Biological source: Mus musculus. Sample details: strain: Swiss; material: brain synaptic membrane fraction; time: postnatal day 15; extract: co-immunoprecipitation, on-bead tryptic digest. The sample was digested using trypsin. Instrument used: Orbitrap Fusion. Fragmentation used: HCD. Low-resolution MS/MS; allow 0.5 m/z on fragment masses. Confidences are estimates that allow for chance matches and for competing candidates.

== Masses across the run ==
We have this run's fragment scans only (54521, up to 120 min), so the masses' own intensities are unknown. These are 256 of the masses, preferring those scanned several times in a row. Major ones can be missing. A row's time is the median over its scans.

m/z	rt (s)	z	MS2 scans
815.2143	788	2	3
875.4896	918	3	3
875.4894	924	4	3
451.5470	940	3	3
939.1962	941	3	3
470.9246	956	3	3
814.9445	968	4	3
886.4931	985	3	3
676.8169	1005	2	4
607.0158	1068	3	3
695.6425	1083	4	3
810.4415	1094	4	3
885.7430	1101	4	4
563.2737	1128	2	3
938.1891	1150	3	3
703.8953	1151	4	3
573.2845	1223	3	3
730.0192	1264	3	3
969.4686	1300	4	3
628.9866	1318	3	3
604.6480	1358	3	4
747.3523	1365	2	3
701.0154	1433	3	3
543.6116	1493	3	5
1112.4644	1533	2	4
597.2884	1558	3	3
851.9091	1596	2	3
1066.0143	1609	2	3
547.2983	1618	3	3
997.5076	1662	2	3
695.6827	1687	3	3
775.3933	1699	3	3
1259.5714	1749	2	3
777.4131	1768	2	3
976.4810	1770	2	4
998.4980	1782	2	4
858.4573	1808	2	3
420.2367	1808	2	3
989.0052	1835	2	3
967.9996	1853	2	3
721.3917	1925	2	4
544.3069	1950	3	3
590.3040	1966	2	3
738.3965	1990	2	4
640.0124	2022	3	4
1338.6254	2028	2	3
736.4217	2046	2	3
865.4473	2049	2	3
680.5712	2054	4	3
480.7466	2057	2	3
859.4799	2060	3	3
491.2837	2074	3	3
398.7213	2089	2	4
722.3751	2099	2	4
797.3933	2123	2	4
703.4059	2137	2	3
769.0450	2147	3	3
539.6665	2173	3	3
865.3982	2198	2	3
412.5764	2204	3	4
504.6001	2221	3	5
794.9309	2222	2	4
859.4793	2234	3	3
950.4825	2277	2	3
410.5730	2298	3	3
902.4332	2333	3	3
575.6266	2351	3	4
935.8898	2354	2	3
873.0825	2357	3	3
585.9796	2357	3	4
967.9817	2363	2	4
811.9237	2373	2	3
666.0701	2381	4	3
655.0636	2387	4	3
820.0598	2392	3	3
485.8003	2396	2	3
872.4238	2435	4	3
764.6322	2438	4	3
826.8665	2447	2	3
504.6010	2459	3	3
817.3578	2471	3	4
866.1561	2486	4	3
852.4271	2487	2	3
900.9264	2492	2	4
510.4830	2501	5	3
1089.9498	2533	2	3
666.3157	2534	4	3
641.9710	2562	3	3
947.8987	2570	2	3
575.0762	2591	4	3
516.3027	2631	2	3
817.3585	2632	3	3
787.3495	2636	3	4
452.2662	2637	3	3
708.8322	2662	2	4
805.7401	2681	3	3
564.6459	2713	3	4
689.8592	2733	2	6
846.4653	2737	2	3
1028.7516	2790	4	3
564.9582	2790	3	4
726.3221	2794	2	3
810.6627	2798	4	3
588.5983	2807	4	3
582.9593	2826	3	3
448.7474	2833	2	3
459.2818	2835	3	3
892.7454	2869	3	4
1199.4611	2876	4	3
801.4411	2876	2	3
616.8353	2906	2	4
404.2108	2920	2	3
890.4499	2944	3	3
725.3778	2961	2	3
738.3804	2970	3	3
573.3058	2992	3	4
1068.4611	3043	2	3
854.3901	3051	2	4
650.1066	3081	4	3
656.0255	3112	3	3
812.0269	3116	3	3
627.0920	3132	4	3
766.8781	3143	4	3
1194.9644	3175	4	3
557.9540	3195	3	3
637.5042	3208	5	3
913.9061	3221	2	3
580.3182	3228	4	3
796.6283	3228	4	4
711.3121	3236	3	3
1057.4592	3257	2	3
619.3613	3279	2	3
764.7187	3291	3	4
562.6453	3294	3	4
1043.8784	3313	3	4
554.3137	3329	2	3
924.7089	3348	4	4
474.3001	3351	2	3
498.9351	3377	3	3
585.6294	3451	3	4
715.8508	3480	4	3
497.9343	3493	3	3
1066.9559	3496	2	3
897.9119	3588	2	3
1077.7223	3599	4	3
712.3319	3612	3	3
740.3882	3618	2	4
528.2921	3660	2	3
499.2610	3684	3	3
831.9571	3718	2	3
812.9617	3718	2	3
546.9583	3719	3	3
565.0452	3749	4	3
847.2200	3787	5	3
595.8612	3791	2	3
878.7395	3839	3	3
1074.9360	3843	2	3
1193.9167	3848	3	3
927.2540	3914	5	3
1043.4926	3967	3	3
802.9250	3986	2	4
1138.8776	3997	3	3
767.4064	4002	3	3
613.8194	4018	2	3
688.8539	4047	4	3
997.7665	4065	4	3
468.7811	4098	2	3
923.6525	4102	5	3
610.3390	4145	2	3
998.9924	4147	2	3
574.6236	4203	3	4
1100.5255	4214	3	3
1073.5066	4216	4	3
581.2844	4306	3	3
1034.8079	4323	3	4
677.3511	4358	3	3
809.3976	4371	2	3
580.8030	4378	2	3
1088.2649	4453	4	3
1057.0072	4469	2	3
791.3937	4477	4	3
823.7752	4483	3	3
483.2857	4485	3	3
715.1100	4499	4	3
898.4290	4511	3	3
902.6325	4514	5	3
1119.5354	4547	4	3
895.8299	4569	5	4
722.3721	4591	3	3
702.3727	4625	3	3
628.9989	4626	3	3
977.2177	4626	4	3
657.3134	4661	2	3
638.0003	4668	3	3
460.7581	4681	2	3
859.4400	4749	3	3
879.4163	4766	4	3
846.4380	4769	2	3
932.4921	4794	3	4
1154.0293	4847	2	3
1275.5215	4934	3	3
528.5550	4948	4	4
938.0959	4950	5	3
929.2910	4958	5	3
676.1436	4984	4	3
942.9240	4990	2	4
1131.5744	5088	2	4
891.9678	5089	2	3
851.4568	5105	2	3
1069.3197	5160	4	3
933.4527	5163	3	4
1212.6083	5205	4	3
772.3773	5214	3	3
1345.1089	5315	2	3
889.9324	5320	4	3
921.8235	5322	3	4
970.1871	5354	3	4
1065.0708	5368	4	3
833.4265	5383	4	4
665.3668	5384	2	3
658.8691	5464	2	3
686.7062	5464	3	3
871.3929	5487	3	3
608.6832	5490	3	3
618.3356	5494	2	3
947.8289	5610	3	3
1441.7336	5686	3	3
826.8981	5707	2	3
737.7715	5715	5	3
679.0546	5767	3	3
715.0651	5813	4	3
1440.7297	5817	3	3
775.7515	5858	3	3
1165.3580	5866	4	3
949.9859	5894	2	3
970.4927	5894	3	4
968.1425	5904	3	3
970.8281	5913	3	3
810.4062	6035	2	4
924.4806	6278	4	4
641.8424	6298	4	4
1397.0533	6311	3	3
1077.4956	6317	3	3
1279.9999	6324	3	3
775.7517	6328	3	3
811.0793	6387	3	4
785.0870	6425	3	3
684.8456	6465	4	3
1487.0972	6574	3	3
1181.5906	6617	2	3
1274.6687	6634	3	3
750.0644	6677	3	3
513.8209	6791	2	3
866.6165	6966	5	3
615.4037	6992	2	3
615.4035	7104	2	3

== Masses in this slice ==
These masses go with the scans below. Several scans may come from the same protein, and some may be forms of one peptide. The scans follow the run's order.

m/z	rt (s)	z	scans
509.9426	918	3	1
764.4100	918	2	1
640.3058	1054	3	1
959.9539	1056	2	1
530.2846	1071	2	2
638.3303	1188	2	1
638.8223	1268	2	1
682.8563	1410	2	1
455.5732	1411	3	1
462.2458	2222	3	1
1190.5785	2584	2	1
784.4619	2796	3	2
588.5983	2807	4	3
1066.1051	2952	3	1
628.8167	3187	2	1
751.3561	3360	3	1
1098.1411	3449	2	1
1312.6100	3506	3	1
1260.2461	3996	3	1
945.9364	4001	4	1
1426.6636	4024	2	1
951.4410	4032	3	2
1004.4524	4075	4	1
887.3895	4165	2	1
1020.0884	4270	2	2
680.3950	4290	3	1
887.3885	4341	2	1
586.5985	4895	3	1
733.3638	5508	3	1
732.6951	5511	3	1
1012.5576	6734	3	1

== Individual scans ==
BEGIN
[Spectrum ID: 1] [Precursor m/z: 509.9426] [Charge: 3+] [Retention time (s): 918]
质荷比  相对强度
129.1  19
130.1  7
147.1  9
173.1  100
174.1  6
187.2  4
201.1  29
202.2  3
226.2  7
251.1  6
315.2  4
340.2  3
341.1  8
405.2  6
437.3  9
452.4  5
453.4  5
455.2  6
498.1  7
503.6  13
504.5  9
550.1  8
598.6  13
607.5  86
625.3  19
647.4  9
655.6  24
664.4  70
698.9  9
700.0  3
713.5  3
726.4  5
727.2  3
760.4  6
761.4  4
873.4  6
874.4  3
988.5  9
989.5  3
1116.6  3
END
Explained peaks: y1-18 = 129.1; y1 = 147.1; a2 = 173.1; b2 = 201.1; b3 = 315.2; y7^2 = 437.3; y9-18^2 = 550.1; y10-18^2 = 598.6; y10^2 = 607.5; y11^2 = 664.4; y6 = 760.4; y6 13C = 761.4; y7 = 873.4; y7 13C = 874.4; y8 = 988.5; y8 13C = 989.5; y9 = 1116.6
Assignment: SLNPQDIKENNKK
Confidence in the match: 99%
Source protein: EH domain-binding protein 1 (Ehbp1, Q69ZW3)

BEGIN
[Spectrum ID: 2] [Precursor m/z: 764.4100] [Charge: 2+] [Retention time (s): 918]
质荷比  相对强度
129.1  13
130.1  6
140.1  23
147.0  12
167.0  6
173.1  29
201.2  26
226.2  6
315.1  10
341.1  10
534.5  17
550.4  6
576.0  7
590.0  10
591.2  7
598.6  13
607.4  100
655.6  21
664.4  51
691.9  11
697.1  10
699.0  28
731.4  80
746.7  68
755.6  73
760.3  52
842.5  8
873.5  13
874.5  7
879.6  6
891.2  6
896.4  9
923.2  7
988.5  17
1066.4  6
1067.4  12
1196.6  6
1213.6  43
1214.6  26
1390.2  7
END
The same neutral mass as scan 1, at another charge and at about the same time. Shared peaks include scan 1's b2, b3, y1, y6, y7, y8, y10^2 and y11^2.
Explained peaks: y1-18 = 129.1; y1 = 147.0; a2 = 173.1; b2 = 201.2; b3 = 315.1; y10-18^2 = 598.6; y10^2 = 607.4; y11^2 = 664.4; precursor-18^2 = 755.6; y6 = 760.3; y7 = 873.5; y7 13C = 874.5; b8-17 = 879.6; b8 = 896.4; y8 = 988.5; y10-17 = 1196.6; y10 = 1213.6; y10 13C = 1214.6
Assignment: SLNPQDIKENNKK
Confidence in the match: 99%
Source protein: EH domain-binding protein 1 (Ehbp1, Q69ZW3)

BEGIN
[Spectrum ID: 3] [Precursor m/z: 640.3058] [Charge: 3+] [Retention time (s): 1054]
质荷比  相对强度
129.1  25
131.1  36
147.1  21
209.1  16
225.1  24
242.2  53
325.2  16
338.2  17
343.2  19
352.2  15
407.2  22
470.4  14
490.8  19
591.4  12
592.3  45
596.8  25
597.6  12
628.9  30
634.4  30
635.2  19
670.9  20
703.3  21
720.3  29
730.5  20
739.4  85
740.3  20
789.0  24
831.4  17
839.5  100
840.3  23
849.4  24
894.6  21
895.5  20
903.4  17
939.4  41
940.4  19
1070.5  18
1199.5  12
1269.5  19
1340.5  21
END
Explained peaks: y1-18 = 129.1; y1 = 147.1; b2-17 = 225.1; b2 = 242.2; b3-18 = 325.2; b3 = 343.2; y3 = 407.2; b9^2 = 470.4; y8^2 = 490.8; b11-18^2 = 591.4; y5 = 592.3; precursor-18^3 = 634.4; y12^2 = 670.9; y6-17 = 703.3; y6 = 720.3; y13-18^2 = 730.5; y13^2 = 739.4; y14^2 = 789.0; y7-18 = 831.4; y15^2 = 839.5; y7 = 849.4; y16^2 = 903.4; b9 = 939.4; b9 13C = 940.4; b10 = 1070.5; b11 = 1199.5; y11 = 1269.5; y12 = 1340.5
Assignment: LQTVHASSDMEQGKMEK
Confidence in the match: 99%
Source protein: EH domain-binding protein 1 (Ehbp1, Q69ZW3)

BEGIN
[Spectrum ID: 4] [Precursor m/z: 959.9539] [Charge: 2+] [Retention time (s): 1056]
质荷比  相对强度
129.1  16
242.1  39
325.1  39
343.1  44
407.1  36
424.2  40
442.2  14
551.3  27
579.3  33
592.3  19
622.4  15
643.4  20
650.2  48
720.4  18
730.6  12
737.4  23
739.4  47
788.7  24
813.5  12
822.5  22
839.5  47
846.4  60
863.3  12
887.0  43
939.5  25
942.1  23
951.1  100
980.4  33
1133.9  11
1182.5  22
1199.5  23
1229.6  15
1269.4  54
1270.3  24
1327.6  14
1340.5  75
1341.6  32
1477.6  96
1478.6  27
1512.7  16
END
Same neutral mass as scan 3, at another charge and at about the same time. Recurring here: that scan's b11, y3, y5, y11, y12, y13^2, y14^2 and y15^2.
Explained peaks: y1-18 = 129.1; b2 = 242.1; b3-18 = 325.1; b3 = 343.1; y3 = 407.1; b4-18 = 424.2; b4 = 442.2; a5 = 551.3; b5 = 579.3; y5 = 592.3; a6 = 622.4; b6 = 650.2; y6 or b7-17 = 720.4; b7 = 737.4; y13^2 = 739.4; y14^2 = 788.7; b15^2 = 822.5; y15^2 = 839.5; b16^2 = 887.0; b9 = 939.5; precursor-18^2 = 951.1; y8 = 980.4; y10 = 1182.5; b11 = 1199.5; y11 = 1269.4; y11 13C = 1270.3; b12 = 1327.6; y12 = 1340.5; y12 13C = 1341.6; y13 = 1477.6; y13 13C = 1478.6; b14 = 1512.7
Assignment: LQTVHASSDMEQGKMEK
Confidence in the match: 99%
Source protein: EH domain-binding protein 1 (Ehbp1, Q69ZW3)

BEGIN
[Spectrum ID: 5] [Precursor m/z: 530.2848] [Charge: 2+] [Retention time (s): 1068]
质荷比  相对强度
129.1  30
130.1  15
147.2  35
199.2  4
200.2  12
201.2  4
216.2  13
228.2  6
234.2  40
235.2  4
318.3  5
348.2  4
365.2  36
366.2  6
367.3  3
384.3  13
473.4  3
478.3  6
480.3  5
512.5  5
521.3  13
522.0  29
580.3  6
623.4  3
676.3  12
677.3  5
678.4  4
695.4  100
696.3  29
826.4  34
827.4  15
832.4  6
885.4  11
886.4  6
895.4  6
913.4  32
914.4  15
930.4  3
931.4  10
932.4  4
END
Explained peaks: y1-18 = 129.1; y1 = 147.2; a2 = 200.2; y2-18 = 216.2; b2 = 228.2; y2 = 234.2; y3 = 365.2; b3 = 384.3; y8^2 = 473.4; y4 = 480.3; precursor-18^2 = 521.3; b5 = 580.3; y6 = 676.3; b6 = 695.4; b6 13C = 696.3; b7 = 826.4; b7 13C = 827.4; y7 = 832.4; a8 = 885.4; b8-18 = 895.4; b8 = 913.4; b8 13C = 914.4
Assignment: NLRPVDMSK
Confidence in the match: 99%
Source protein: EH domain-binding protein 1 (Ehbp1, Q69ZW3)

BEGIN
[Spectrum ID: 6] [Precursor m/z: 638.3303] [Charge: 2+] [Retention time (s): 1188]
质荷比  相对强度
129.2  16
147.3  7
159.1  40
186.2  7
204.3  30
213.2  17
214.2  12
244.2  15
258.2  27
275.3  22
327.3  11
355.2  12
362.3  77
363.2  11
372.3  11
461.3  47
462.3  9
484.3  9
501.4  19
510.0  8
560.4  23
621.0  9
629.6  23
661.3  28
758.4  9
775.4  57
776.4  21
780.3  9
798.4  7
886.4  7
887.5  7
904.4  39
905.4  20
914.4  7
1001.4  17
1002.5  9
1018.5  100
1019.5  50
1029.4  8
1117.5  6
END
Explained peaks: y1-18 = 129.2; y1 = 147.3; b2 = 159.1; y2-18 = 186.2; y2 = 204.3; b3 = 258.2; y3 = 275.3; b4-17 = 355.2; y4 = 362.3; y4 13C = 363.2; b4 = 372.3; y5 = 461.3; y5 13C = 462.3; b5-17 = 484.3; b5 = 501.4; y10^2 = 510.0; y6 = 560.4; precursor-18^2 = 629.6; y7 = 661.3; y8-17 = 758.4; y8 = 775.4; y8 13C = 776.4; b8-17 = 798.4; y9 = 904.4; y9 13C = 905.4; b9 = 914.4; b10 = 1001.4; b10 13C = 1002.5; y10 = 1018.5; y10 13C = 1019.5; y11 = 1117.5
Assignment: TGVNENTVVSAGK
Confidence in the match: 99%
Source protein: EH domain-binding protein 1 (Ehbp1, Q69ZW3)

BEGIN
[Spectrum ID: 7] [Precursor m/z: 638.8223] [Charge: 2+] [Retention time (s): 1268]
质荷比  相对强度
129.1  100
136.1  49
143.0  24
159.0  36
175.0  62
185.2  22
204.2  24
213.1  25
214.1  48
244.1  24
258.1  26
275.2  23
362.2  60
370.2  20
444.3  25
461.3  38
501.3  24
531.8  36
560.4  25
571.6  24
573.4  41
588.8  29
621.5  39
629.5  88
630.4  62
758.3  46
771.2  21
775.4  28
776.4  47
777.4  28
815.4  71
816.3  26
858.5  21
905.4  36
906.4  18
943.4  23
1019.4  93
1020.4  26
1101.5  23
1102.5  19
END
Against scan 6, this peptide measures about 0.98 Da heavier. Shared peaks include that scan's b2, b3, b5, y2, y3, y4, y5 and y6.
Explained peaks: y1-18 = 129.1; b2 = 159.0; y2 = 204.2; b3 = 258.1; y3 = 275.2; y4 = 362.2; y5-17 or y9-18^2 = 444.3; y5 = 461.3; b5 = 501.3; y6 = 560.4; y12^2 = 588.8; precursor-18^2 = 629.5; y8 = 776.4; y8 13C = 777.4; y9 = 905.4; y9 13C = 906.4; y10 = 1019.4; y10 13C = 1020.4; y11-17 = 1101.5; y11-17 13C = 1102.5
Assignment: TGVNEN[Deamidated]TVVSAGK
Confidence in the match: 90%
Source protein: EH domain-binding protein 1 (Ehbp1, Q69ZW3)

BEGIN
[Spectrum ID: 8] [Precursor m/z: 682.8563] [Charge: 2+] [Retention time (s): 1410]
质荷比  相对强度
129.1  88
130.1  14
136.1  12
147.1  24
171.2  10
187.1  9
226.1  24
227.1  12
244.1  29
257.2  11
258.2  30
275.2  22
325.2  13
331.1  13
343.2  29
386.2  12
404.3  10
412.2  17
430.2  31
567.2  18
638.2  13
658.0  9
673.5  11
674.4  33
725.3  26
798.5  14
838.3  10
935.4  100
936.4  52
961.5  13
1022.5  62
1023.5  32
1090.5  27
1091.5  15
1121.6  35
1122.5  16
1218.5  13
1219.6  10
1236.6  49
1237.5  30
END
Explained peaks: y1-18 = 129.1; immonium Y = 136.1; y1 = 147.1; b2-18 = 226.1; b2 = 244.1; y2-18 = 257.2; y2-17 = 258.2; y2 = 275.2; b3-18 = 325.2; b3 = 343.2; y3-18 = 386.2; y3 = 404.3; b4-18 = 412.2; b4 = 430.2; y4 = 567.2; y5 = 638.2; y6 = 725.3; b8 = 798.5; y7 = 838.3; y8 = 935.4; y8 13C = 936.4; b9 = 961.5; y9 = 1022.5; y9 13C = 1023.5; b10 = 1090.5; b10 13C = 1091.5; y10 = 1121.6; y10 13C = 1122.5; b11 = 1218.5; y11 = 1236.6; y11 13C = 1237.5
Assignment: KDVSPLSAYEQK
Confidence in the match: 99%
Source protein: EH domain-binding protein 1 (Ehbp1, Q69ZW3)

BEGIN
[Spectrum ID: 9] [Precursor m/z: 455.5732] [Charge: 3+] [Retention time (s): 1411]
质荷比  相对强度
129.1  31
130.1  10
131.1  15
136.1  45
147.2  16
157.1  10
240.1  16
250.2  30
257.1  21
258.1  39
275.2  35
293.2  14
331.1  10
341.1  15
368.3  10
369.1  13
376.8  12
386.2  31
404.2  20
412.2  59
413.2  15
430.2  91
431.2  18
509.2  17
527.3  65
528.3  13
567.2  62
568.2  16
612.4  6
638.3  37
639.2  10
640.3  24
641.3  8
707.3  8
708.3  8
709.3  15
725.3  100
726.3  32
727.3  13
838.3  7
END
The same neutral mass as scan 8, in a different charge state and at about the same time. Shared peaks include that scan's b4, y1, y2, y3, y4, y5, y6 and y7.
Explained peaks: y1-18 = 129.1; immonium Y = 136.1; y1 = 147.2; y2-18 = 257.1; y2-17 = 258.1; y2 = 275.2; y3-18 = 386.2; y3 = 404.2; b4-18 = 412.2; b4 = 430.2; b4 13C = 431.2; b5-18 = 509.2; b5 = 527.3; b5 13C = 528.3; y4 = 567.2; y4 13C = 568.2; a6 = 612.4; y5 = 638.3; y5 13C = 639.2; b6 = 640.3; b6 13C = 641.3; y6-18 = 707.3; y6-17 = 708.3; y6 = 725.3; y6 13C = 726.3; y7 = 838.3
Assignment: KDVSPLSAYEQK
Confidence in the match: 99%
Source protein: EH domain-binding protein 1 (Ehbp1, Q69ZW3)

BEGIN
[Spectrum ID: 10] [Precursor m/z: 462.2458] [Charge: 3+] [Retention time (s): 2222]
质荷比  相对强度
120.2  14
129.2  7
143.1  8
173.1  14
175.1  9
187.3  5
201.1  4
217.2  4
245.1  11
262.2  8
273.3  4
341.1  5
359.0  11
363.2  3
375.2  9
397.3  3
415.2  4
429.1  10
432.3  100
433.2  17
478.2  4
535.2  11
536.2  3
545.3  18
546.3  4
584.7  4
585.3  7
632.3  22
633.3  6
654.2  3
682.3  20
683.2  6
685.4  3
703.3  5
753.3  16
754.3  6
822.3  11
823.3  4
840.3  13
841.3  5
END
Explained peaks: y1 = 175.1; y2-17 = 245.1; y2 = 262.2; y5^2 = 273.3; b3 = 363.2; y3 = 375.2; y4-17 = 415.2; y4 = 432.3; y4 13C = 433.2; b4 = 478.2; b5 = 535.2; b5 13C = 536.2; y5 = 545.3; y5 13C = 546.3; y6 = 632.3; y6 13C = 633.3; b6 = 682.3; b6 13C = 683.2; y7-18 = 685.4; y7 = 703.3; b7 = 753.3; b7 13C = 754.3; b8-18 = 822.3; b8-18 13C = 823.3; b8 = 840.3; b8 13C = 841.3
Assignment: KAYDGFASIGISR
Confidence in the match: 99%
Source protein: EH domain-binding protein 1 (Ehbp1, Q69ZW3)

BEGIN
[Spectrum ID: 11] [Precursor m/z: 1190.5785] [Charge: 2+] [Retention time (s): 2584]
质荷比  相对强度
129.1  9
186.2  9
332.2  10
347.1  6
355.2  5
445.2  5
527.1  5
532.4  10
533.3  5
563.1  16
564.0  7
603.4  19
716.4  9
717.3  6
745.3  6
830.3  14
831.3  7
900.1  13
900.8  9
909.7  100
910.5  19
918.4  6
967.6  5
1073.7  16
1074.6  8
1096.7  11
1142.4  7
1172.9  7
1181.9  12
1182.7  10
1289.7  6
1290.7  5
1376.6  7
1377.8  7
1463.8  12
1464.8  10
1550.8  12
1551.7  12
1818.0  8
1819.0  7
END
Explained peaks: y1-18 = 129.1; y3 = 332.2; y4 = 445.2; y5 = 532.4; b6 = 563.1; b6 13C = 564.0; y6 = 603.4; y7 = 716.4; b8 = 717.3; b9 = 830.3; b9 13C = 831.3; y19^2 = 909.7; y11 = 1073.7; y11 13C = 1074.6; y23^2 = 1096.7; precursor-18^2 = 1181.9; y13 = 1289.7; y13 13C = 1290.7; y15 = 1463.8; y15 13C = 1464.8; y16 = 1550.8; y16 13C = 1551.7; y19 = 1818.0; y19 13C = 1819.0
Assignment: TSGSDDPGLSSSTDSAQALASLGKK
Confidence in the match: 99%
Source protein: EH domain-binding protein 1 (Ehbp1, Q69ZW3)

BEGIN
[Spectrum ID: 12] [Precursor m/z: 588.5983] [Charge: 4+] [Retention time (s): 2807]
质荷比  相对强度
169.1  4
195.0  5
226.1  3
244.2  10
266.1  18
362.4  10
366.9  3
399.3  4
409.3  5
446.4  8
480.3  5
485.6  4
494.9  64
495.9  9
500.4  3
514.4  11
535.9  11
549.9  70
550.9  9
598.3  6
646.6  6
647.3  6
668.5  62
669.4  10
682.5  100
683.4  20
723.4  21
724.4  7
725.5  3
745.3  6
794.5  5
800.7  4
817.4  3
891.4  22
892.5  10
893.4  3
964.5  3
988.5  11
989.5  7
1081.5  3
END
Explained peaks: y2-18 = 226.1; y2 = 244.2; y7^2 = 362.4; b8^2 = 409.3; y9^2 = 446.4; y10^2 = 494.9; b10^2 = 514.4; b11^2 = 549.9; b12^2 = 598.3; b14^2 = 682.5; y7 = 723.4; y7 13C = 724.4; y8 = 794.5; b8 = 817.4; y9 = 891.4; y9 13C = 892.5; y10 = 988.5; y10 13C = 989.5; b11-17 = 1081.5
Assignment: RRAPAPPAPLAPPAPPAPPALTPK
Confidence in the match: 90%
Source protein: EH domain-binding protein 1 (Ehbp1, Q69ZW3)

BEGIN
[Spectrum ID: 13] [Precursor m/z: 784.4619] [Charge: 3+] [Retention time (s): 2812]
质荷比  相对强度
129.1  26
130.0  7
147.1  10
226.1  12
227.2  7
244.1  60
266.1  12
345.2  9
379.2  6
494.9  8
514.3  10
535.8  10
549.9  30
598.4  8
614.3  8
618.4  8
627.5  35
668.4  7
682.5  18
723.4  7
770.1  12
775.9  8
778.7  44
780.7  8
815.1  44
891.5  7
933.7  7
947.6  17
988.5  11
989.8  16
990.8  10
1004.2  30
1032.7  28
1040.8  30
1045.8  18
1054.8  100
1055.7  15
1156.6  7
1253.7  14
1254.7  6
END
The same neutral mass as scan 12, in a different charge state and at about the same time. The peaks in common include that scan's b11^2, b12^2, b14^2, y2, y7, y9, y10 and y10^2.
Explained peaks: a1 or y1-18 = 129.1; y1 = 147.1; y2-18 = 226.1; y2 = 244.1; y3 = 345.2; y10^2 = 494.9; b11^2 = 549.9; b12^2 = 598.4; y13-18^2 = 618.4; y13^2 = 627.5; b14^2 = 682.5; y7 = 723.4; precursor-18^3 = 778.7; b17^2 = 815.1; y9 = 891.5; b20^2 = 947.6; y10 = 988.5; b21^2 = 1004.2; b22-18^2 = 1045.8; b22^2 = 1054.8; y12 = 1156.6; y13 = 1253.7; y13 13C = 1254.7
Assignment: RRAPAPPAPLAPPAPPAPPALTPK
Confidence in the match: 90%
Source protein: EH domain-binding protein 1 (Ehbp1, Q69ZW3)

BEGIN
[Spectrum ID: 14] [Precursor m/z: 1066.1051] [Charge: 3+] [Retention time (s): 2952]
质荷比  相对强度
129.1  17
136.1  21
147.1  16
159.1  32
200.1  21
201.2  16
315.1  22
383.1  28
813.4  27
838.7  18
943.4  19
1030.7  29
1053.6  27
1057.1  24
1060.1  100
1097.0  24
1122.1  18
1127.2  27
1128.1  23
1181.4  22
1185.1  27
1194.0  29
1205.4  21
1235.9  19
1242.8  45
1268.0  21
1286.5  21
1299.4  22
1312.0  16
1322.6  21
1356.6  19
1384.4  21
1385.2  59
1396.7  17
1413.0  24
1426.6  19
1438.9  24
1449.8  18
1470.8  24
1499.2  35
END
Explained peaks: y1-18 = 129.1; y1 = 147.1; b2 = 200.1; b3 = 315.1; b9 = 943.4; precursor-18^3 = 1060.1; y19^2 = 1185.1; y20^2 = 1242.8; y21^2 = 1299.4; y22^2 = 1356.6; y23^2 = 1385.2; b24^2 = 1396.7; y25^2 = 1499.2
Assignment: QADIGN[Deamidated]LDDFEEDNEDDDENRVNQEEK
Confidence in the match: 30%
Lower-ranked matches: QADIGNLDDFEEDN[Deamidated]EDDDENRVNQEEK (prob. 15%); QADIGNLDDFEEDNEDDDEN[Deamidated]RVNQEEK (prob. 15%); QADIGNLDDFEEDNEDDDENRVNQ[Deamidated]EEK (prob. 10%); something else (prob. 30%)
The site of the modification is ambiguous.
Source protein: EH domain-binding protein 1 (Ehbp1, Q69ZW3), if the peptide is right

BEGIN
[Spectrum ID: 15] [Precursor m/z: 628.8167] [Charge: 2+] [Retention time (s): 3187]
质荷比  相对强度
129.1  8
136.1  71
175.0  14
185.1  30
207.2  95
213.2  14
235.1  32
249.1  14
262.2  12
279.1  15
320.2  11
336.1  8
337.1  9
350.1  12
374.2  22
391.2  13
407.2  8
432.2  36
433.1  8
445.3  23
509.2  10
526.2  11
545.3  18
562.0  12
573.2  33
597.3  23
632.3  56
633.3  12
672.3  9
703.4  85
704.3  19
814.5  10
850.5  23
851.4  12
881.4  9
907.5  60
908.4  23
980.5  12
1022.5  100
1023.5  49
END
Against scan 10, this peptide measures about 128.10 Da lighter. The peaks in common include that scan's y1, y2, y4, y5, y6 and y7. Moved by the same mass: that scan's b3 to 235.1 (b2 here), b4 to 350.1 (b3 here), b5 to 407.2 (b4 here).
Explained peaks: immonium Y = 136.1; y1 = 175.0; a2 = 207.2; b2 = 235.1; y2 = 262.2; b3 = 350.1; b4 = 407.2; y4 = 432.2; y4 13C = 433.1; a5 = 526.2; y5 = 545.3; y6 = 632.3; y6 13C = 633.3; y7 = 703.4; y7 13C = 704.3; y8 = 850.5; y8 13C = 851.4; y9 = 907.5; y9 13C = 908.4; y10 = 1022.5; y10 13C = 1023.5
Assignment: AYDGFASIGISR
Confidence in the match: 99%
Source protein: EH domain-binding protein 1 (Ehbp1, Q69ZW3)

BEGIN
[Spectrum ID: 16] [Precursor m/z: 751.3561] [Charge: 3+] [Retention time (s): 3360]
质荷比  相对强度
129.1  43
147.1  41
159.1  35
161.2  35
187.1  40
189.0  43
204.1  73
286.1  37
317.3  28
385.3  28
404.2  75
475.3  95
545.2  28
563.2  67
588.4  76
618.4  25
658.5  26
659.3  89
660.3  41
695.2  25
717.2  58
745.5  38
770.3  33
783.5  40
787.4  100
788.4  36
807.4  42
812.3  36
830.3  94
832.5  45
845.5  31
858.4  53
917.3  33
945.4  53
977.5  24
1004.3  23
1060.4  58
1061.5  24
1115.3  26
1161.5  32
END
Relative to scan 11, this peptide measures about 128.10 Da lighter. Shared peaks include that scan's b6, b8 and b9. Shifted by that mass: scan 11's y3 to 204.1 (y2 here), y4 to 317.3 (y3 here), y5 to 404.2 (y4 here), y6 to 475.3 (y5 here), y7 to 588.4 (y6 here).
Explained peaks: y1-18 = 129.1; y1 = 147.1; y3^2 = 159.1; a2 = 161.2; b2 = 189.0; y2 = 204.1; y3 = 317.3; y8-18^2 = 385.3; y4 = 404.2; y5 = 475.3; b6-18 = 545.2; b6 = 563.2; y6 = 588.4; y7 = 659.3; y7 13C = 660.3; b8 = 717.2; precursor-18^3 = 745.5; y8 = 787.4; y8 13C = 788.4; b9-18 = 812.3; b9 = 830.3; y18^2 = 845.5; y9 = 858.4; b10 = 917.3; y10 = 945.4; b11 = 1004.3; y11 = 1060.4; y11 13C = 1061.5; y12 = 1161.5
Assignment: TSGSDDPGLSSSTDSAQALASLGK
Confidence in the match: 99%
Source protein: EH domain-binding protein 1 (Ehbp1, Q69ZW3)

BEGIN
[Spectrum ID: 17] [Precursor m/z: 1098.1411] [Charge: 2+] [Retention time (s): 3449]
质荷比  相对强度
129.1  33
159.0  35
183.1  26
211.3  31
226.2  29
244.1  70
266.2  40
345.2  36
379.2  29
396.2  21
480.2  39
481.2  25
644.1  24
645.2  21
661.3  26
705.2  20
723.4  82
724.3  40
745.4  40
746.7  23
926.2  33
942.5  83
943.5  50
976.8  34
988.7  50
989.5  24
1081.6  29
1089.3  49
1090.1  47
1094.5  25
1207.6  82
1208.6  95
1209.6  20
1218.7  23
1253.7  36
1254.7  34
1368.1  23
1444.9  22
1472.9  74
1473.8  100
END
Relative to scan 13, this peptide measures about 156.10 Da lighter. The peaks in common include scan 13's y2, y3, y7, y10 and y13. Moved by the same mass, divided by the ion's charge: scan 13's b21^2 to 926.2 (b20^2 here).
Explained peaks: a1 = 129.1; y2-18 = 226.2; y2 = 244.1; y3 = 345.2; b4-17 = 379.2; b4 = 396.2; b7 = 661.3; y7 = 723.4; y7 13C = 724.3; b20^2 = 926.2; b10 = 942.5; b10 13C = 943.5; y10 = 988.7; y10 13C = 989.5; precursor-18^2 = 1089.3; b13 = 1207.6; y13 = 1253.7; y13 13C = 1254.7; b16 = 1472.9
Assignment: RAPAPPAPLAPPAPPAPPALTPK
Confidence in the match: 90%
Source protein: EH domain-binding protein 1 (Ehbp1, Q69ZW3)

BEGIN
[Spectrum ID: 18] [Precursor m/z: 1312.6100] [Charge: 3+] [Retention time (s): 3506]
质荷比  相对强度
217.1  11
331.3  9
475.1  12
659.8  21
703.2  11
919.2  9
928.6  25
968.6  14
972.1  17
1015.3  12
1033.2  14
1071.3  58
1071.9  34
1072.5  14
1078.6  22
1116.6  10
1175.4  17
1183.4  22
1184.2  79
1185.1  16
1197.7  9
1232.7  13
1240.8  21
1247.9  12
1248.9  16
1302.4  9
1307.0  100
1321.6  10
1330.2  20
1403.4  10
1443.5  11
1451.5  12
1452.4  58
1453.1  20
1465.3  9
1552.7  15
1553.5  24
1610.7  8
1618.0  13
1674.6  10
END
Explained peaks: b2 = 217.1; y2 = 331.3; b4 = 475.1; y11^2 = 659.8; b6 = 703.2; b8 = 919.2; y25^3 = 968.6; b9-18 = 1015.3; b9 = 1033.2; y19^2 = 1071.3; y28^3 = 1078.6; y21^2 = 1184.2; y31^3 = 1197.7; y32^3 = 1240.8; y22^2 = 1248.9; precursor-18^3 = 1307.0; y23-17^2 or y23-18^2 = 1321.6; y23^2 = 1330.2; y25-18^2 = 1443.5; y25^2 = 1452.4; y27^2 or b13-17 = 1552.7; y29^2 = 1674.6
Assignment: SEEELDESNPFYEPKPTSPNN[Deamidated]LVNTVQEGETERR
Confidence in the match: 25%
Lower-ranked matches: SEEELDESNPFYEPKPTSPN[Deamidated]NLVNTVQEGETERR (prob. 20%); SEEELDESNPFYEPKPTSPNNLVN[Deamidated]TVQEGETERR (prob. 10%); SEEELDESNPFYEPKPTSPNNLVNTVQ[Deamidated]EGETERR (prob. 10%); something else (prob. 35%)
The site of the modification is ambiguous.
Source protein: EH domain-binding protein 1 (Ehbp1, Q69ZW3), if the peptide is right

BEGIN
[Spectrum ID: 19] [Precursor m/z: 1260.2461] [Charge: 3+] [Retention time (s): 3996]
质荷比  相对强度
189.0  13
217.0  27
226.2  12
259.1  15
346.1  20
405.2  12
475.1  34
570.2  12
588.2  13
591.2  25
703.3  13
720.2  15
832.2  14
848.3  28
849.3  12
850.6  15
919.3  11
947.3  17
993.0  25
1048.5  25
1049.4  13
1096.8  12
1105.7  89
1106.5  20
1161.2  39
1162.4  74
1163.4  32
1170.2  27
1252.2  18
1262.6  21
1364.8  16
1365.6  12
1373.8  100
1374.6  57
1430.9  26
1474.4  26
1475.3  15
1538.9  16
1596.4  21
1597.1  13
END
Explained peaks: a2 = 189.0; b2 = 217.0; b3 = 346.1; y3 = 405.2; b4 = 475.1; b5-18 = 570.2; b5 = 588.2; y5 = 591.2; b6 = 703.3; y6 = 720.2; b7 = 832.2; y7 = 848.3; y7 13C = 849.3; y15^2 = 850.6; b8 = 919.3; y8 = 947.3; y18^2 = 993.0; y9 = 1048.5; y9 13C = 1049.4; y20^2 = 1105.7; y21-18^2 = 1161.2; y10 = 1162.4; y10 13C = 1163.4; y21^2 = 1170.2; y24-18^2 = 1364.8; y24^2 = 1373.8; y12 = 1374.6; y25^2 = 1430.9; y26^2 = 1474.4; y27^2 = 1538.9; y28^2 = 1596.4
Assignment: SEEELDESNPFYEPKPTSPNNLVNTVQEGETER
Confidence in the match: 99%
Source protein: EH domain-binding protein 1 (Ehbp1, Q69ZW3)

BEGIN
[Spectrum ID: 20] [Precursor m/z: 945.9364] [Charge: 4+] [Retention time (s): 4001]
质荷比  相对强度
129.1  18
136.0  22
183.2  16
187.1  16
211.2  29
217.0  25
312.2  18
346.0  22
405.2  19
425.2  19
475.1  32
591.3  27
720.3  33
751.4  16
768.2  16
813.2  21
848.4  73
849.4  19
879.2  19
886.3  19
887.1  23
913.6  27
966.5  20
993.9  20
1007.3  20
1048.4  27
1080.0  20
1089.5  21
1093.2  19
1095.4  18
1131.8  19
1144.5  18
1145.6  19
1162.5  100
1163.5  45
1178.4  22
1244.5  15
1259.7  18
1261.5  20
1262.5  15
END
Explained peaks: immonium Y = 136.0; b2 = 217.0; b3 = 346.0; y3 = 405.2; b4 = 475.1; y5 = 591.3; y6 = 720.3; y7 = 848.4; y7 13C = 849.4; y9 = 1048.4; b19-18^2 = 1080.0; b19^2 = 1089.5; y10 = 1162.5; y10 13C = 1163.5; y11-17 = 1244.5; b22^2 = 1259.7; y11 = 1261.5; y11 13C = 1262.5
Assignment: SEEELDESNPFYEPKPTSPNNLVNTVQEGETER picked at isotope +2
Confidence in the match: 75%
Lower-ranked matches: SEEELDESNPFYEPKPTSPN[Deamidated]NLVNTVQEGETER picked at isotope +1 (prob. 5%); something else (prob. 20%)
A deamidated peptide is hard to tell from a heavier isotope of the unmodified one.
Source protein: EH domain-binding protein 1 (Ehbp1, Q69ZW3), if the peptide is right

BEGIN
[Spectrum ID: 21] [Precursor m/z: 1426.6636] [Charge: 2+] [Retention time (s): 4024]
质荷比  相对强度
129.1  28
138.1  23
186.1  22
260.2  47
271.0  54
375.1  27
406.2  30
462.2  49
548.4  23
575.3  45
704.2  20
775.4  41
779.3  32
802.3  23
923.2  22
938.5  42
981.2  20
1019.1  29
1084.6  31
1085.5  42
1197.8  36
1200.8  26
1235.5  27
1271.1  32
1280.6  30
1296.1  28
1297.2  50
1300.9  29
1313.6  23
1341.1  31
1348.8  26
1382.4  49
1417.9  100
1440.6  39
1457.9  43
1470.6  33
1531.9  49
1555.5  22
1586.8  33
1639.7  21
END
Explained peaks: a2 or y1-18 = 129.1; y2 = 260.2; b3 = 271.0; y3 = 375.1; a4 = 406.2; y4 = 462.2; y5 = 575.3; y6 = 704.2; y7 = 775.4; b7 = 779.3; y8 = 938.5; y9 = 1085.5; b23^2 = 1297.2; y23^2 = 1348.8; b13 = 1382.4; precursor-18^2 = 1417.9; y12 = 1470.6; b15 = 1639.7
Assignment: VGNYETDTNSSVDQEKFYAELSDLK
Confidence in the match: 99%
Source protein: EH domain-binding protein 1 (Ehbp1, Q69ZW3)

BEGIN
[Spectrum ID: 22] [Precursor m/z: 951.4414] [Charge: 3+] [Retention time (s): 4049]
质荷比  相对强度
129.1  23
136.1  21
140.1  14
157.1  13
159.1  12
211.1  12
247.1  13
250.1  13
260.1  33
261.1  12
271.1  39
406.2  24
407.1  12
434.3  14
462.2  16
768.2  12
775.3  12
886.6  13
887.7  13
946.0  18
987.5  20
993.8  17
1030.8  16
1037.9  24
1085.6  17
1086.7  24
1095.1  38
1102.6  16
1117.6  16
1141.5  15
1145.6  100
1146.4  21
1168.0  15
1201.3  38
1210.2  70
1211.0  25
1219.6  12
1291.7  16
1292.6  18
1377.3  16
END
The same neutral mass as scan 21, at another charge and at about the same time. The peaks in common include that scan's b3, y2, y4, y7 and y9.
Explained peaks: a2 or y1-18 = 129.1; immonium Y = 136.1; b2 = 157.1; y2 = 260.1; b3 = 271.1; a4 = 406.2; b4 = 434.3; y4 = 462.2; y7 = 775.3; y15^2 = 886.6; y18^2 = 1037.9; y9 = 1085.6; y19^2 = 1095.1; y20^2 = 1145.6; y21-18^2 = 1201.3; y21^2 = 1210.2; y22^2 = 1291.7; y24^2 = 1377.3
Assignment: VGNYETDTNSSVDQEKFYAELSDLK
Confidence in the match: 99%
Source protein: EH domain-binding protein 1 (Ehbp1, Q69ZW3)

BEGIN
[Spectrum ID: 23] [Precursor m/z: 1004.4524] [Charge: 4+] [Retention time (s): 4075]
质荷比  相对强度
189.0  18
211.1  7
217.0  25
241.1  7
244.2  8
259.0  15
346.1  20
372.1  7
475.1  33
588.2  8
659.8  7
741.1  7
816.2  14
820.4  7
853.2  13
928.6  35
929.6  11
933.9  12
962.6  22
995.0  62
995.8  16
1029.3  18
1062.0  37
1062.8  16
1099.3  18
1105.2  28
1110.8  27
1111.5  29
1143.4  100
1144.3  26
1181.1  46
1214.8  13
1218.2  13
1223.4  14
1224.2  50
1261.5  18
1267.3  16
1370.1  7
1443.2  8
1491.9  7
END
Relative to scan 19, this peptide measures about 236.06 Da heavier. Shared peaks include that scan's b2, b3, b4 and b5. Moved by the same mass, divided by the ion's charge: scan 19's y18^2 to 1111.5 (y19^2 here), y20^2 to 1223.4 (y21^2 here), y24^2 to 1491.9 (y25^2 here).
Explained peaks: a2 = 189.0; b2 = 217.0; b3 = 346.1; b4 = 475.1; b5 = 588.2; y11^2 = 659.8; y19^3 = 741.1; y21^3 = 816.2; y22-18^3 = 853.2; y16^2 = 928.6; y24^3 = 962.6; y25^3 = 995.0; y27-98^3 = 1029.3; y27^3 or y19-98^2 = 1062.0; y28^3 = 1105.2; y19^2 = 1111.5; y29^3 = 1143.4; y30^3 = 1181.1; y21-18^2 = 1214.8; y21^2 = 1223.4; y32^3 = 1267.3; y23^2 = 1370.1; y24^2 = 1443.2; y25^2 = 1491.9
Assignment: SEEELDESNPFYEPKPTS[Phospho]PNNLVNTVQEGETERR
Confidence in the match: 85%
Lower-ranked matches: something else (prob. 15%)
Source protein: EH domain-binding protein 1 (Ehbp1, Q69ZW3)

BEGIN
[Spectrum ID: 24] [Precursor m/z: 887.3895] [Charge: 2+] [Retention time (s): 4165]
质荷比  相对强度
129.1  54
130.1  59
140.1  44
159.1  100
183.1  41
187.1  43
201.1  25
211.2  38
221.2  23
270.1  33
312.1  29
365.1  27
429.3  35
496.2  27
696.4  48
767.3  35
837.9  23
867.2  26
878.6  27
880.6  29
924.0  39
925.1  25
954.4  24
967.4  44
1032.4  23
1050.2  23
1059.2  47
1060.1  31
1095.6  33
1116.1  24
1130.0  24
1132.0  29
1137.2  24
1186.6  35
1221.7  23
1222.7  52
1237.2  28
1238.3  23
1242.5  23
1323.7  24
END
Explained peaks: y1-18 = 129.1; b3-18 = 270.1; y3 = 365.1; y4 = 496.2; y6 = 696.4; y7 = 767.3; precursor-18^2 = 878.6; y8 = 880.6; y9 = 967.4; y10 = 1095.6; y11 = 1242.5
Assignment: ATDEDM[Oxidation]QSLASLMSMK
Confidence in the match: 99%
Source protein: EH domain-binding protein 1 (Ehbp1, Q69ZW3)

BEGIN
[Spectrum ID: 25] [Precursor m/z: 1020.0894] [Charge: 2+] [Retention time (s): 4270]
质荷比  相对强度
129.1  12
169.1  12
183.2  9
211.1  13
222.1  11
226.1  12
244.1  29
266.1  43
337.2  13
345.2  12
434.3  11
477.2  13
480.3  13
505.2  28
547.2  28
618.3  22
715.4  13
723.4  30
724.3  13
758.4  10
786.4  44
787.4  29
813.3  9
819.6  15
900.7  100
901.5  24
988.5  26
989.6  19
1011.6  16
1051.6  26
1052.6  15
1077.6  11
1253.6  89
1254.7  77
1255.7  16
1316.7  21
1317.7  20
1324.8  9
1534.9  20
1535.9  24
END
Compared with scan 17, the neutral mass is about 156.10 Da lighter. Shared peaks include that scan's y2, y3, y7, y10 and y13. Shifted by that mass: that scan's b7 to 505.2 (b6 here), b10 to 786.4 (b9 here), b13 to 1051.6 (b12 here), b16 to 1316.7 (b15 here).
Explained peaks: y1-18 = 129.1; b2 = 169.1; b3-18 = 222.1; y2-18 = 226.1; y2 = 244.1; b4 = 337.2; y3 = 345.2; b5 = 434.3; a6 = 477.2; b6 = 505.2; b8 = 715.4; y7 = 723.4; y7 13C = 724.3; a9 = 758.4; b9 = 786.4; y19^2 = 900.7; y10 = 988.5; y10 13C = 989.6; b12 = 1051.6; b12 13C = 1052.6; y13 = 1253.6; y13 13C = 1254.7; b15 = 1316.7; b15 13C = 1317.7; y14 = 1324.8; y16 = 1534.9; y16 13C = 1535.9
Assignment: APAPPAPLAPPAPPAPPALTPK
Confidence in the match: 99%
Source protein: EH domain-binding protein 1 (Ehbp1, Q69ZW3)

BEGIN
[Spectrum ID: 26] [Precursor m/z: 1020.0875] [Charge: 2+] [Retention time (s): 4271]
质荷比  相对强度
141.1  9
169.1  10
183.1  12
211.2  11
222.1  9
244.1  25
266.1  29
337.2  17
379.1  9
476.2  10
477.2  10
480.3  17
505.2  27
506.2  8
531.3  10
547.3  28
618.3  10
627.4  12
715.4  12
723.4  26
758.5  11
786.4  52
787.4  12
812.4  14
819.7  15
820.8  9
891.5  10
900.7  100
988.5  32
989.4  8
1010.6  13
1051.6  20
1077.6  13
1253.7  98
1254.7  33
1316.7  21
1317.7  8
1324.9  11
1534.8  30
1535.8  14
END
Same precursor as scan 25 and at about the same time. Shared peaks include that scan's b15, y2, y7, y10, y13, y14, y16 and y19^2.
Explained peaks: a2 = 141.1; b2 = 169.1; b3-18 = 222.1; y2 = 244.1; b4 = 337.2; a6 = 477.2; b6 = 505.2; b6 13C = 506.2; y13-18^2 = 618.3; y13^2 = 627.4; b8 = 715.4; y7 = 723.4; a9 = 758.5; b9 = 786.4; b9 13C = 787.4; y9 = 891.5; y19^2 = 900.7; y10 = 988.5; y10 13C = 989.4; b12 = 1051.6; y13 = 1253.7; y13 13C = 1254.7; b15 = 1316.7; b15 13C = 1317.7; y14 = 1324.9; y16 = 1534.8; y16 13C = 1535.8
Assignment: APAPPAPLAPPAPPAPPALTPK
Confidence in the match: 90%
Source protein: EH domain-binding protein 1 (Ehbp1, Q69ZW3)

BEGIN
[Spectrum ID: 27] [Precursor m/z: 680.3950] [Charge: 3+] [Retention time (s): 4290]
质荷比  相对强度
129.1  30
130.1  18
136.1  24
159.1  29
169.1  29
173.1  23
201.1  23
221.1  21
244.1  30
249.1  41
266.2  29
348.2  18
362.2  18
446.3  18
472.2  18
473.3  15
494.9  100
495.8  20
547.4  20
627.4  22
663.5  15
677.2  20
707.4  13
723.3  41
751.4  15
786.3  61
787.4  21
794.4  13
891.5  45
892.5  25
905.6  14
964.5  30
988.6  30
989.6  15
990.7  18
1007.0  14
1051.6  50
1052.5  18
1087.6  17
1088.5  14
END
The same neutral mass as scan 25, in a different charge state and at about the same time. Shared peaks include that scan's b2, b9, b12, y2, y7 and y10.
Explained peaks: y1-18 = 129.1; b2 = 169.1; y3^2 = 173.1; y2 = 244.1; y7^2 = 362.2; y9^2 = 446.3; y10^2 = 494.9; y13^2 = 627.4; b16^2 = 707.4; y7 = 723.3; b9 = 786.3; b9 13C = 787.4; y8 = 794.4; y9 = 891.5; y9 13C = 892.5; y10 = 988.6; y10 13C = 989.6; b12 = 1051.6; b12 13C = 1052.5
Assignment: APAPPAPLAPPAPPAPPALTPK
Confidence in the match: 90%
Source protein: EH domain-binding protein 1 (Ehbp1, Q69ZW3)

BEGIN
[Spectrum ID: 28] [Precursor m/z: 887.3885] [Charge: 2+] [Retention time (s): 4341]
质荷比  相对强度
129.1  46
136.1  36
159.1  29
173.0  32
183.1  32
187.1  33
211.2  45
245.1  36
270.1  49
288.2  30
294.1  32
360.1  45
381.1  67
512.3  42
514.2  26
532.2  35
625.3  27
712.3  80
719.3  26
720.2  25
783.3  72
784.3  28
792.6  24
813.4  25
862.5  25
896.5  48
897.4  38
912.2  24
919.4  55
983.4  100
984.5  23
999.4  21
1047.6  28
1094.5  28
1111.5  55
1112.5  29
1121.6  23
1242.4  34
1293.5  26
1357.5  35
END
Explained peaks: y1-18 = 129.1; b2 = 173.0; b3-18 = 270.1; b3 = 288.2; y2 = 294.1; y3 = 381.1; y4 = 512.3; b5-18 = 514.2; b5 = 532.2; y5 = 625.3; y6 = 712.3; y7 = 783.3; y7 13C = 784.3; y14-18^2 = 792.6; y8 = 896.5; y9 = 983.4; y9 13C = 984.5; y10-17 = 1094.5; y10 = 1111.5; y10 13C = 1112.5; y11 = 1242.4; y12 = 1357.5
Assignment: ATDEDMQSLASLMSM[Oxidation]K
Confidence in the match: 98%
Source protein: EH domain-binding protein 1 (Ehbp1, Q69ZW3)

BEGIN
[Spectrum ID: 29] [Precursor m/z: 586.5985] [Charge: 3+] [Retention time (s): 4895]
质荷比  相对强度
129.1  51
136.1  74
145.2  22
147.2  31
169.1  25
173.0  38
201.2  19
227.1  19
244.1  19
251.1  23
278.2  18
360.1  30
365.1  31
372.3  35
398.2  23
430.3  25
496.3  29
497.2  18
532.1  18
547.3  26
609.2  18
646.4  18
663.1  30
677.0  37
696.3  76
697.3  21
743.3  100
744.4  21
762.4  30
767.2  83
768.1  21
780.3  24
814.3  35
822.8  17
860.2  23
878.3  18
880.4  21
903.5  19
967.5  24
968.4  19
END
Compared with scan 28, the neutral mass is about 15.99 Da lighter. The peaks in common include that scan's b2 and b5. Moved by the same mass: that scan's y2 to 278.2, y3 to 365.1, y5 to 609.2, y6 to 696.3, y7 to 767.2.
Explained peaks: y1-18 = 129.1; a2 = 145.2; y1 = 147.2; b2 = 173.0; y2 = 278.2; y3 = 365.1; y4 or b9^2 = 496.3; b5 = 532.1; y5 = 609.2; b6 = 663.1; y6 = 696.3; y7 = 767.2; y7 13C = 768.1; b8 = 878.3; y8 = 880.4; y9 = 967.5
Assignment: ATDEDMQSLASLMSMK
Confidence in the match: 99%
Source protein: EH domain-binding protein 1 (Ehbp1, Q69ZW3)

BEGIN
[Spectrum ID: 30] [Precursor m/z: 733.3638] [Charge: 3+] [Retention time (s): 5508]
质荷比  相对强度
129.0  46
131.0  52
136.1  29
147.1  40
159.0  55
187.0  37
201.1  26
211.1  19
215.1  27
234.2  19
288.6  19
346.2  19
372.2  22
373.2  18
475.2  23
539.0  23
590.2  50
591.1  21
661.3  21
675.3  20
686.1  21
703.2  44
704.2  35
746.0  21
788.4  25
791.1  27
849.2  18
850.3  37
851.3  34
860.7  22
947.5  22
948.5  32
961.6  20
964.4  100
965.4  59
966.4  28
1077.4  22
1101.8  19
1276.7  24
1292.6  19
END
Explained peaks: y1-18 = 129.0; a2 = 131.0; y1 = 147.1; b2 = 159.0; y3 = 346.2; y4 = 475.2; y5 = 590.2; y5 13C = 591.1; y6 = 703.2; y7 = 850.3; b18^2 = 961.6; y8 = 964.4; y8 13C = 965.4; y9 = 1077.4; y11 = 1292.6
Assignment: SASSSEELINTLNFLDEAQK picked at isotope +2
Confidence in the match: 99%
Source protein: EH domain-binding protein 1 (Ehbp1, Q69ZW3)

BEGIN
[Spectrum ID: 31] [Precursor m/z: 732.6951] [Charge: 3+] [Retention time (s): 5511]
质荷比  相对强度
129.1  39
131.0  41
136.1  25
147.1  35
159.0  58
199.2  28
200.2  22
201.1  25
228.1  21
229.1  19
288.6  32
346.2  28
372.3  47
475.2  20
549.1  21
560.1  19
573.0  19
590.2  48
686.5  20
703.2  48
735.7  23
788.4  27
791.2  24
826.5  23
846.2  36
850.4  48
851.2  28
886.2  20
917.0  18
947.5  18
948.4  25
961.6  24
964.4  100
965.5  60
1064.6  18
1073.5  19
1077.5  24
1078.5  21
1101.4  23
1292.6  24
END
Explained peaks: y1-18 = 129.1; a2 = 131.0; y1 = 147.1; b2 = 159.0; b3-18 = 228.1; y3 = 346.2; y4 = 475.2; b6 = 549.1; b11^2 = 560.1; y5 = 590.2; y6 or y12^2 = 703.2; b8 = 791.2; y7 = 850.4; y7 13C = 851.2; b17-18^2 = 917.0; b18^2 = 961.6; y8 = 964.4; y8 13C = 965.5; y9 = 1077.5; y9 13C = 1078.5; b11-18 = 1101.4; y11 = 1292.6
Assignment: SASSSEELINTLNFLDEAQK
Confidence in the match: 99%
Source protein: EH domain-binding protein 1 (Ehbp1, Q69ZW3)

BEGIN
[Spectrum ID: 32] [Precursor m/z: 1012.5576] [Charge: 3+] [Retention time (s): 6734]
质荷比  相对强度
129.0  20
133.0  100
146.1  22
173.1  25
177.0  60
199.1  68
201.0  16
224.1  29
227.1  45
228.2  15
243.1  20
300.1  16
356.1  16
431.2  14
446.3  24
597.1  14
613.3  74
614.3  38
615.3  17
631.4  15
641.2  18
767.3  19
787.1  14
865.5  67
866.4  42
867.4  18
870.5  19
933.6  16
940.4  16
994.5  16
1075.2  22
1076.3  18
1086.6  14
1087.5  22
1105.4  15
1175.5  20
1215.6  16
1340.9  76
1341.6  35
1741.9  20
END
Explained peaks: a2 = 199.1; b2 = 227.1; b3 = 356.1; y8 = 1087.5; y23^2 = 1340.9
Assignment: LLEPSDMVLLAIPDKLTVMTYLYQIR
Confidence in the match: 60%
Lower-ranked matches: something else (prob. 40%)
Source protein: EH domain-binding protein 1 (Ehbp1, Q69ZW3), if the peptide is right

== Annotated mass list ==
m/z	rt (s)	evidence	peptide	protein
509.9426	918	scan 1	SLNPQDIKENNKK	Ehbp1
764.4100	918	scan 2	SLNPQDIKENNKK	Ehbp1
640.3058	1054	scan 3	LQTVHASSDMEQGKMEK	Ehbp1
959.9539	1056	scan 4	LQTVHASSDMEQGKMEK	Ehbp1
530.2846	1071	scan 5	NLRPVDMSK	Ehbp1
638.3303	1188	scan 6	TGVNENTVVSAGK	Ehbp1
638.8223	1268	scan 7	TGVNEN[Deamidated]TVVSAGK	Ehbp1
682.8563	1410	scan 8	KDVSPLSAYEQK	Ehbp1
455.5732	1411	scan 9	KDVSPLSAYEQK	Ehbp1
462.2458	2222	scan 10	KAYDGFASIGISR	Ehbp1
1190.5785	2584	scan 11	TSGSDDPGLSSSTDSAQALASLGKK	Ehbp1
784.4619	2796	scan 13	RRAPAPPAPLAPPAPPAPPALTPK	Ehbp1
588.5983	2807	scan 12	RRAPAPPAPLAPPAPPAPPALTPK	Ehbp1
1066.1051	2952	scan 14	QADIGN[Deamidated]LDDFEEDNEDDDENRVNQEEK (only a guess)	Ehbp1, if the peptide is right
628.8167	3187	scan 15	AYDGFASIGISR	Ehbp1
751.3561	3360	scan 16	TSGSDDPGLSSSTDSAQALASLGK	Ehbp1
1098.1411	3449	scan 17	RAPAPPAPLAPPAPPAPPALTPK	Ehbp1
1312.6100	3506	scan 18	SEEELDESNPFYEPKPTSPNN[Deamidated]LVNTVQEGETERR (only a guess)	Ehbp1, if the peptide is right
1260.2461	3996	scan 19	SEEELDESNPFYEPKPTSPNNLVNTVQEGETER	Ehbp1
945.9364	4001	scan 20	SEEELDESNPFYEPKPTSPNNLVNTVQEGETER picked at isotope +2 (uncertain)	Ehbp1, if the peptide is right
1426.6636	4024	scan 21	VGNYETDTNSSVDQEKFYAELSDLK	Ehbp1
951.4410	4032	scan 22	VGNYETDTNSSVDQEKFYAELSDLK	Ehbp1
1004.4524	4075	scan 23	SEEELDESNPFYEPKPTS[Phospho]PNNLVNTVQEGETERR	Ehbp1
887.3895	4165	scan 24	ATDEDM[Oxidation]QSLASLMSMK	Ehbp1
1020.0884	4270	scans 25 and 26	APAPPAPLAPPAPPAPPALTPK	Ehbp1
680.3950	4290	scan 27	APAPPAPLAPPAPPAPPALTPK	Ehbp1
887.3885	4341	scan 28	ATDEDMQSLASLMSM[Oxidation]K	Ehbp1
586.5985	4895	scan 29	ATDEDMQSLASLMSMK	Ehbp1
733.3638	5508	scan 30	SASSSEELINTLNFLDEAQK picked at isotope +2	Ehbp1
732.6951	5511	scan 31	SASSSEELINTLNFLDEAQK	Ehbp1
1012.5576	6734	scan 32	LLEPSDMVLLAIPDKLTVMTYLYQIR (uncertain)	Ehbp1, if the peptide is right

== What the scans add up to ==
- Scans 1, 2, 3, 4, 5, 6, 7, 8, 9, 10, 11, 12, 13, 15, 16, 17, 19, 21, 22, 23, 24, 25, 26, 27, 28, 29, 30 and 31: 17 peptides of EH domain-binding protein 1 (Ehbp1, Q69ZW3). These scans cover residues 164-179, 241-260, 344-352, 361-394, 397-433, 504-528, 578-602, 673-697 and 716-744 of its 1231 residues. Scans 14, 18, 20 and 32 may belong here too.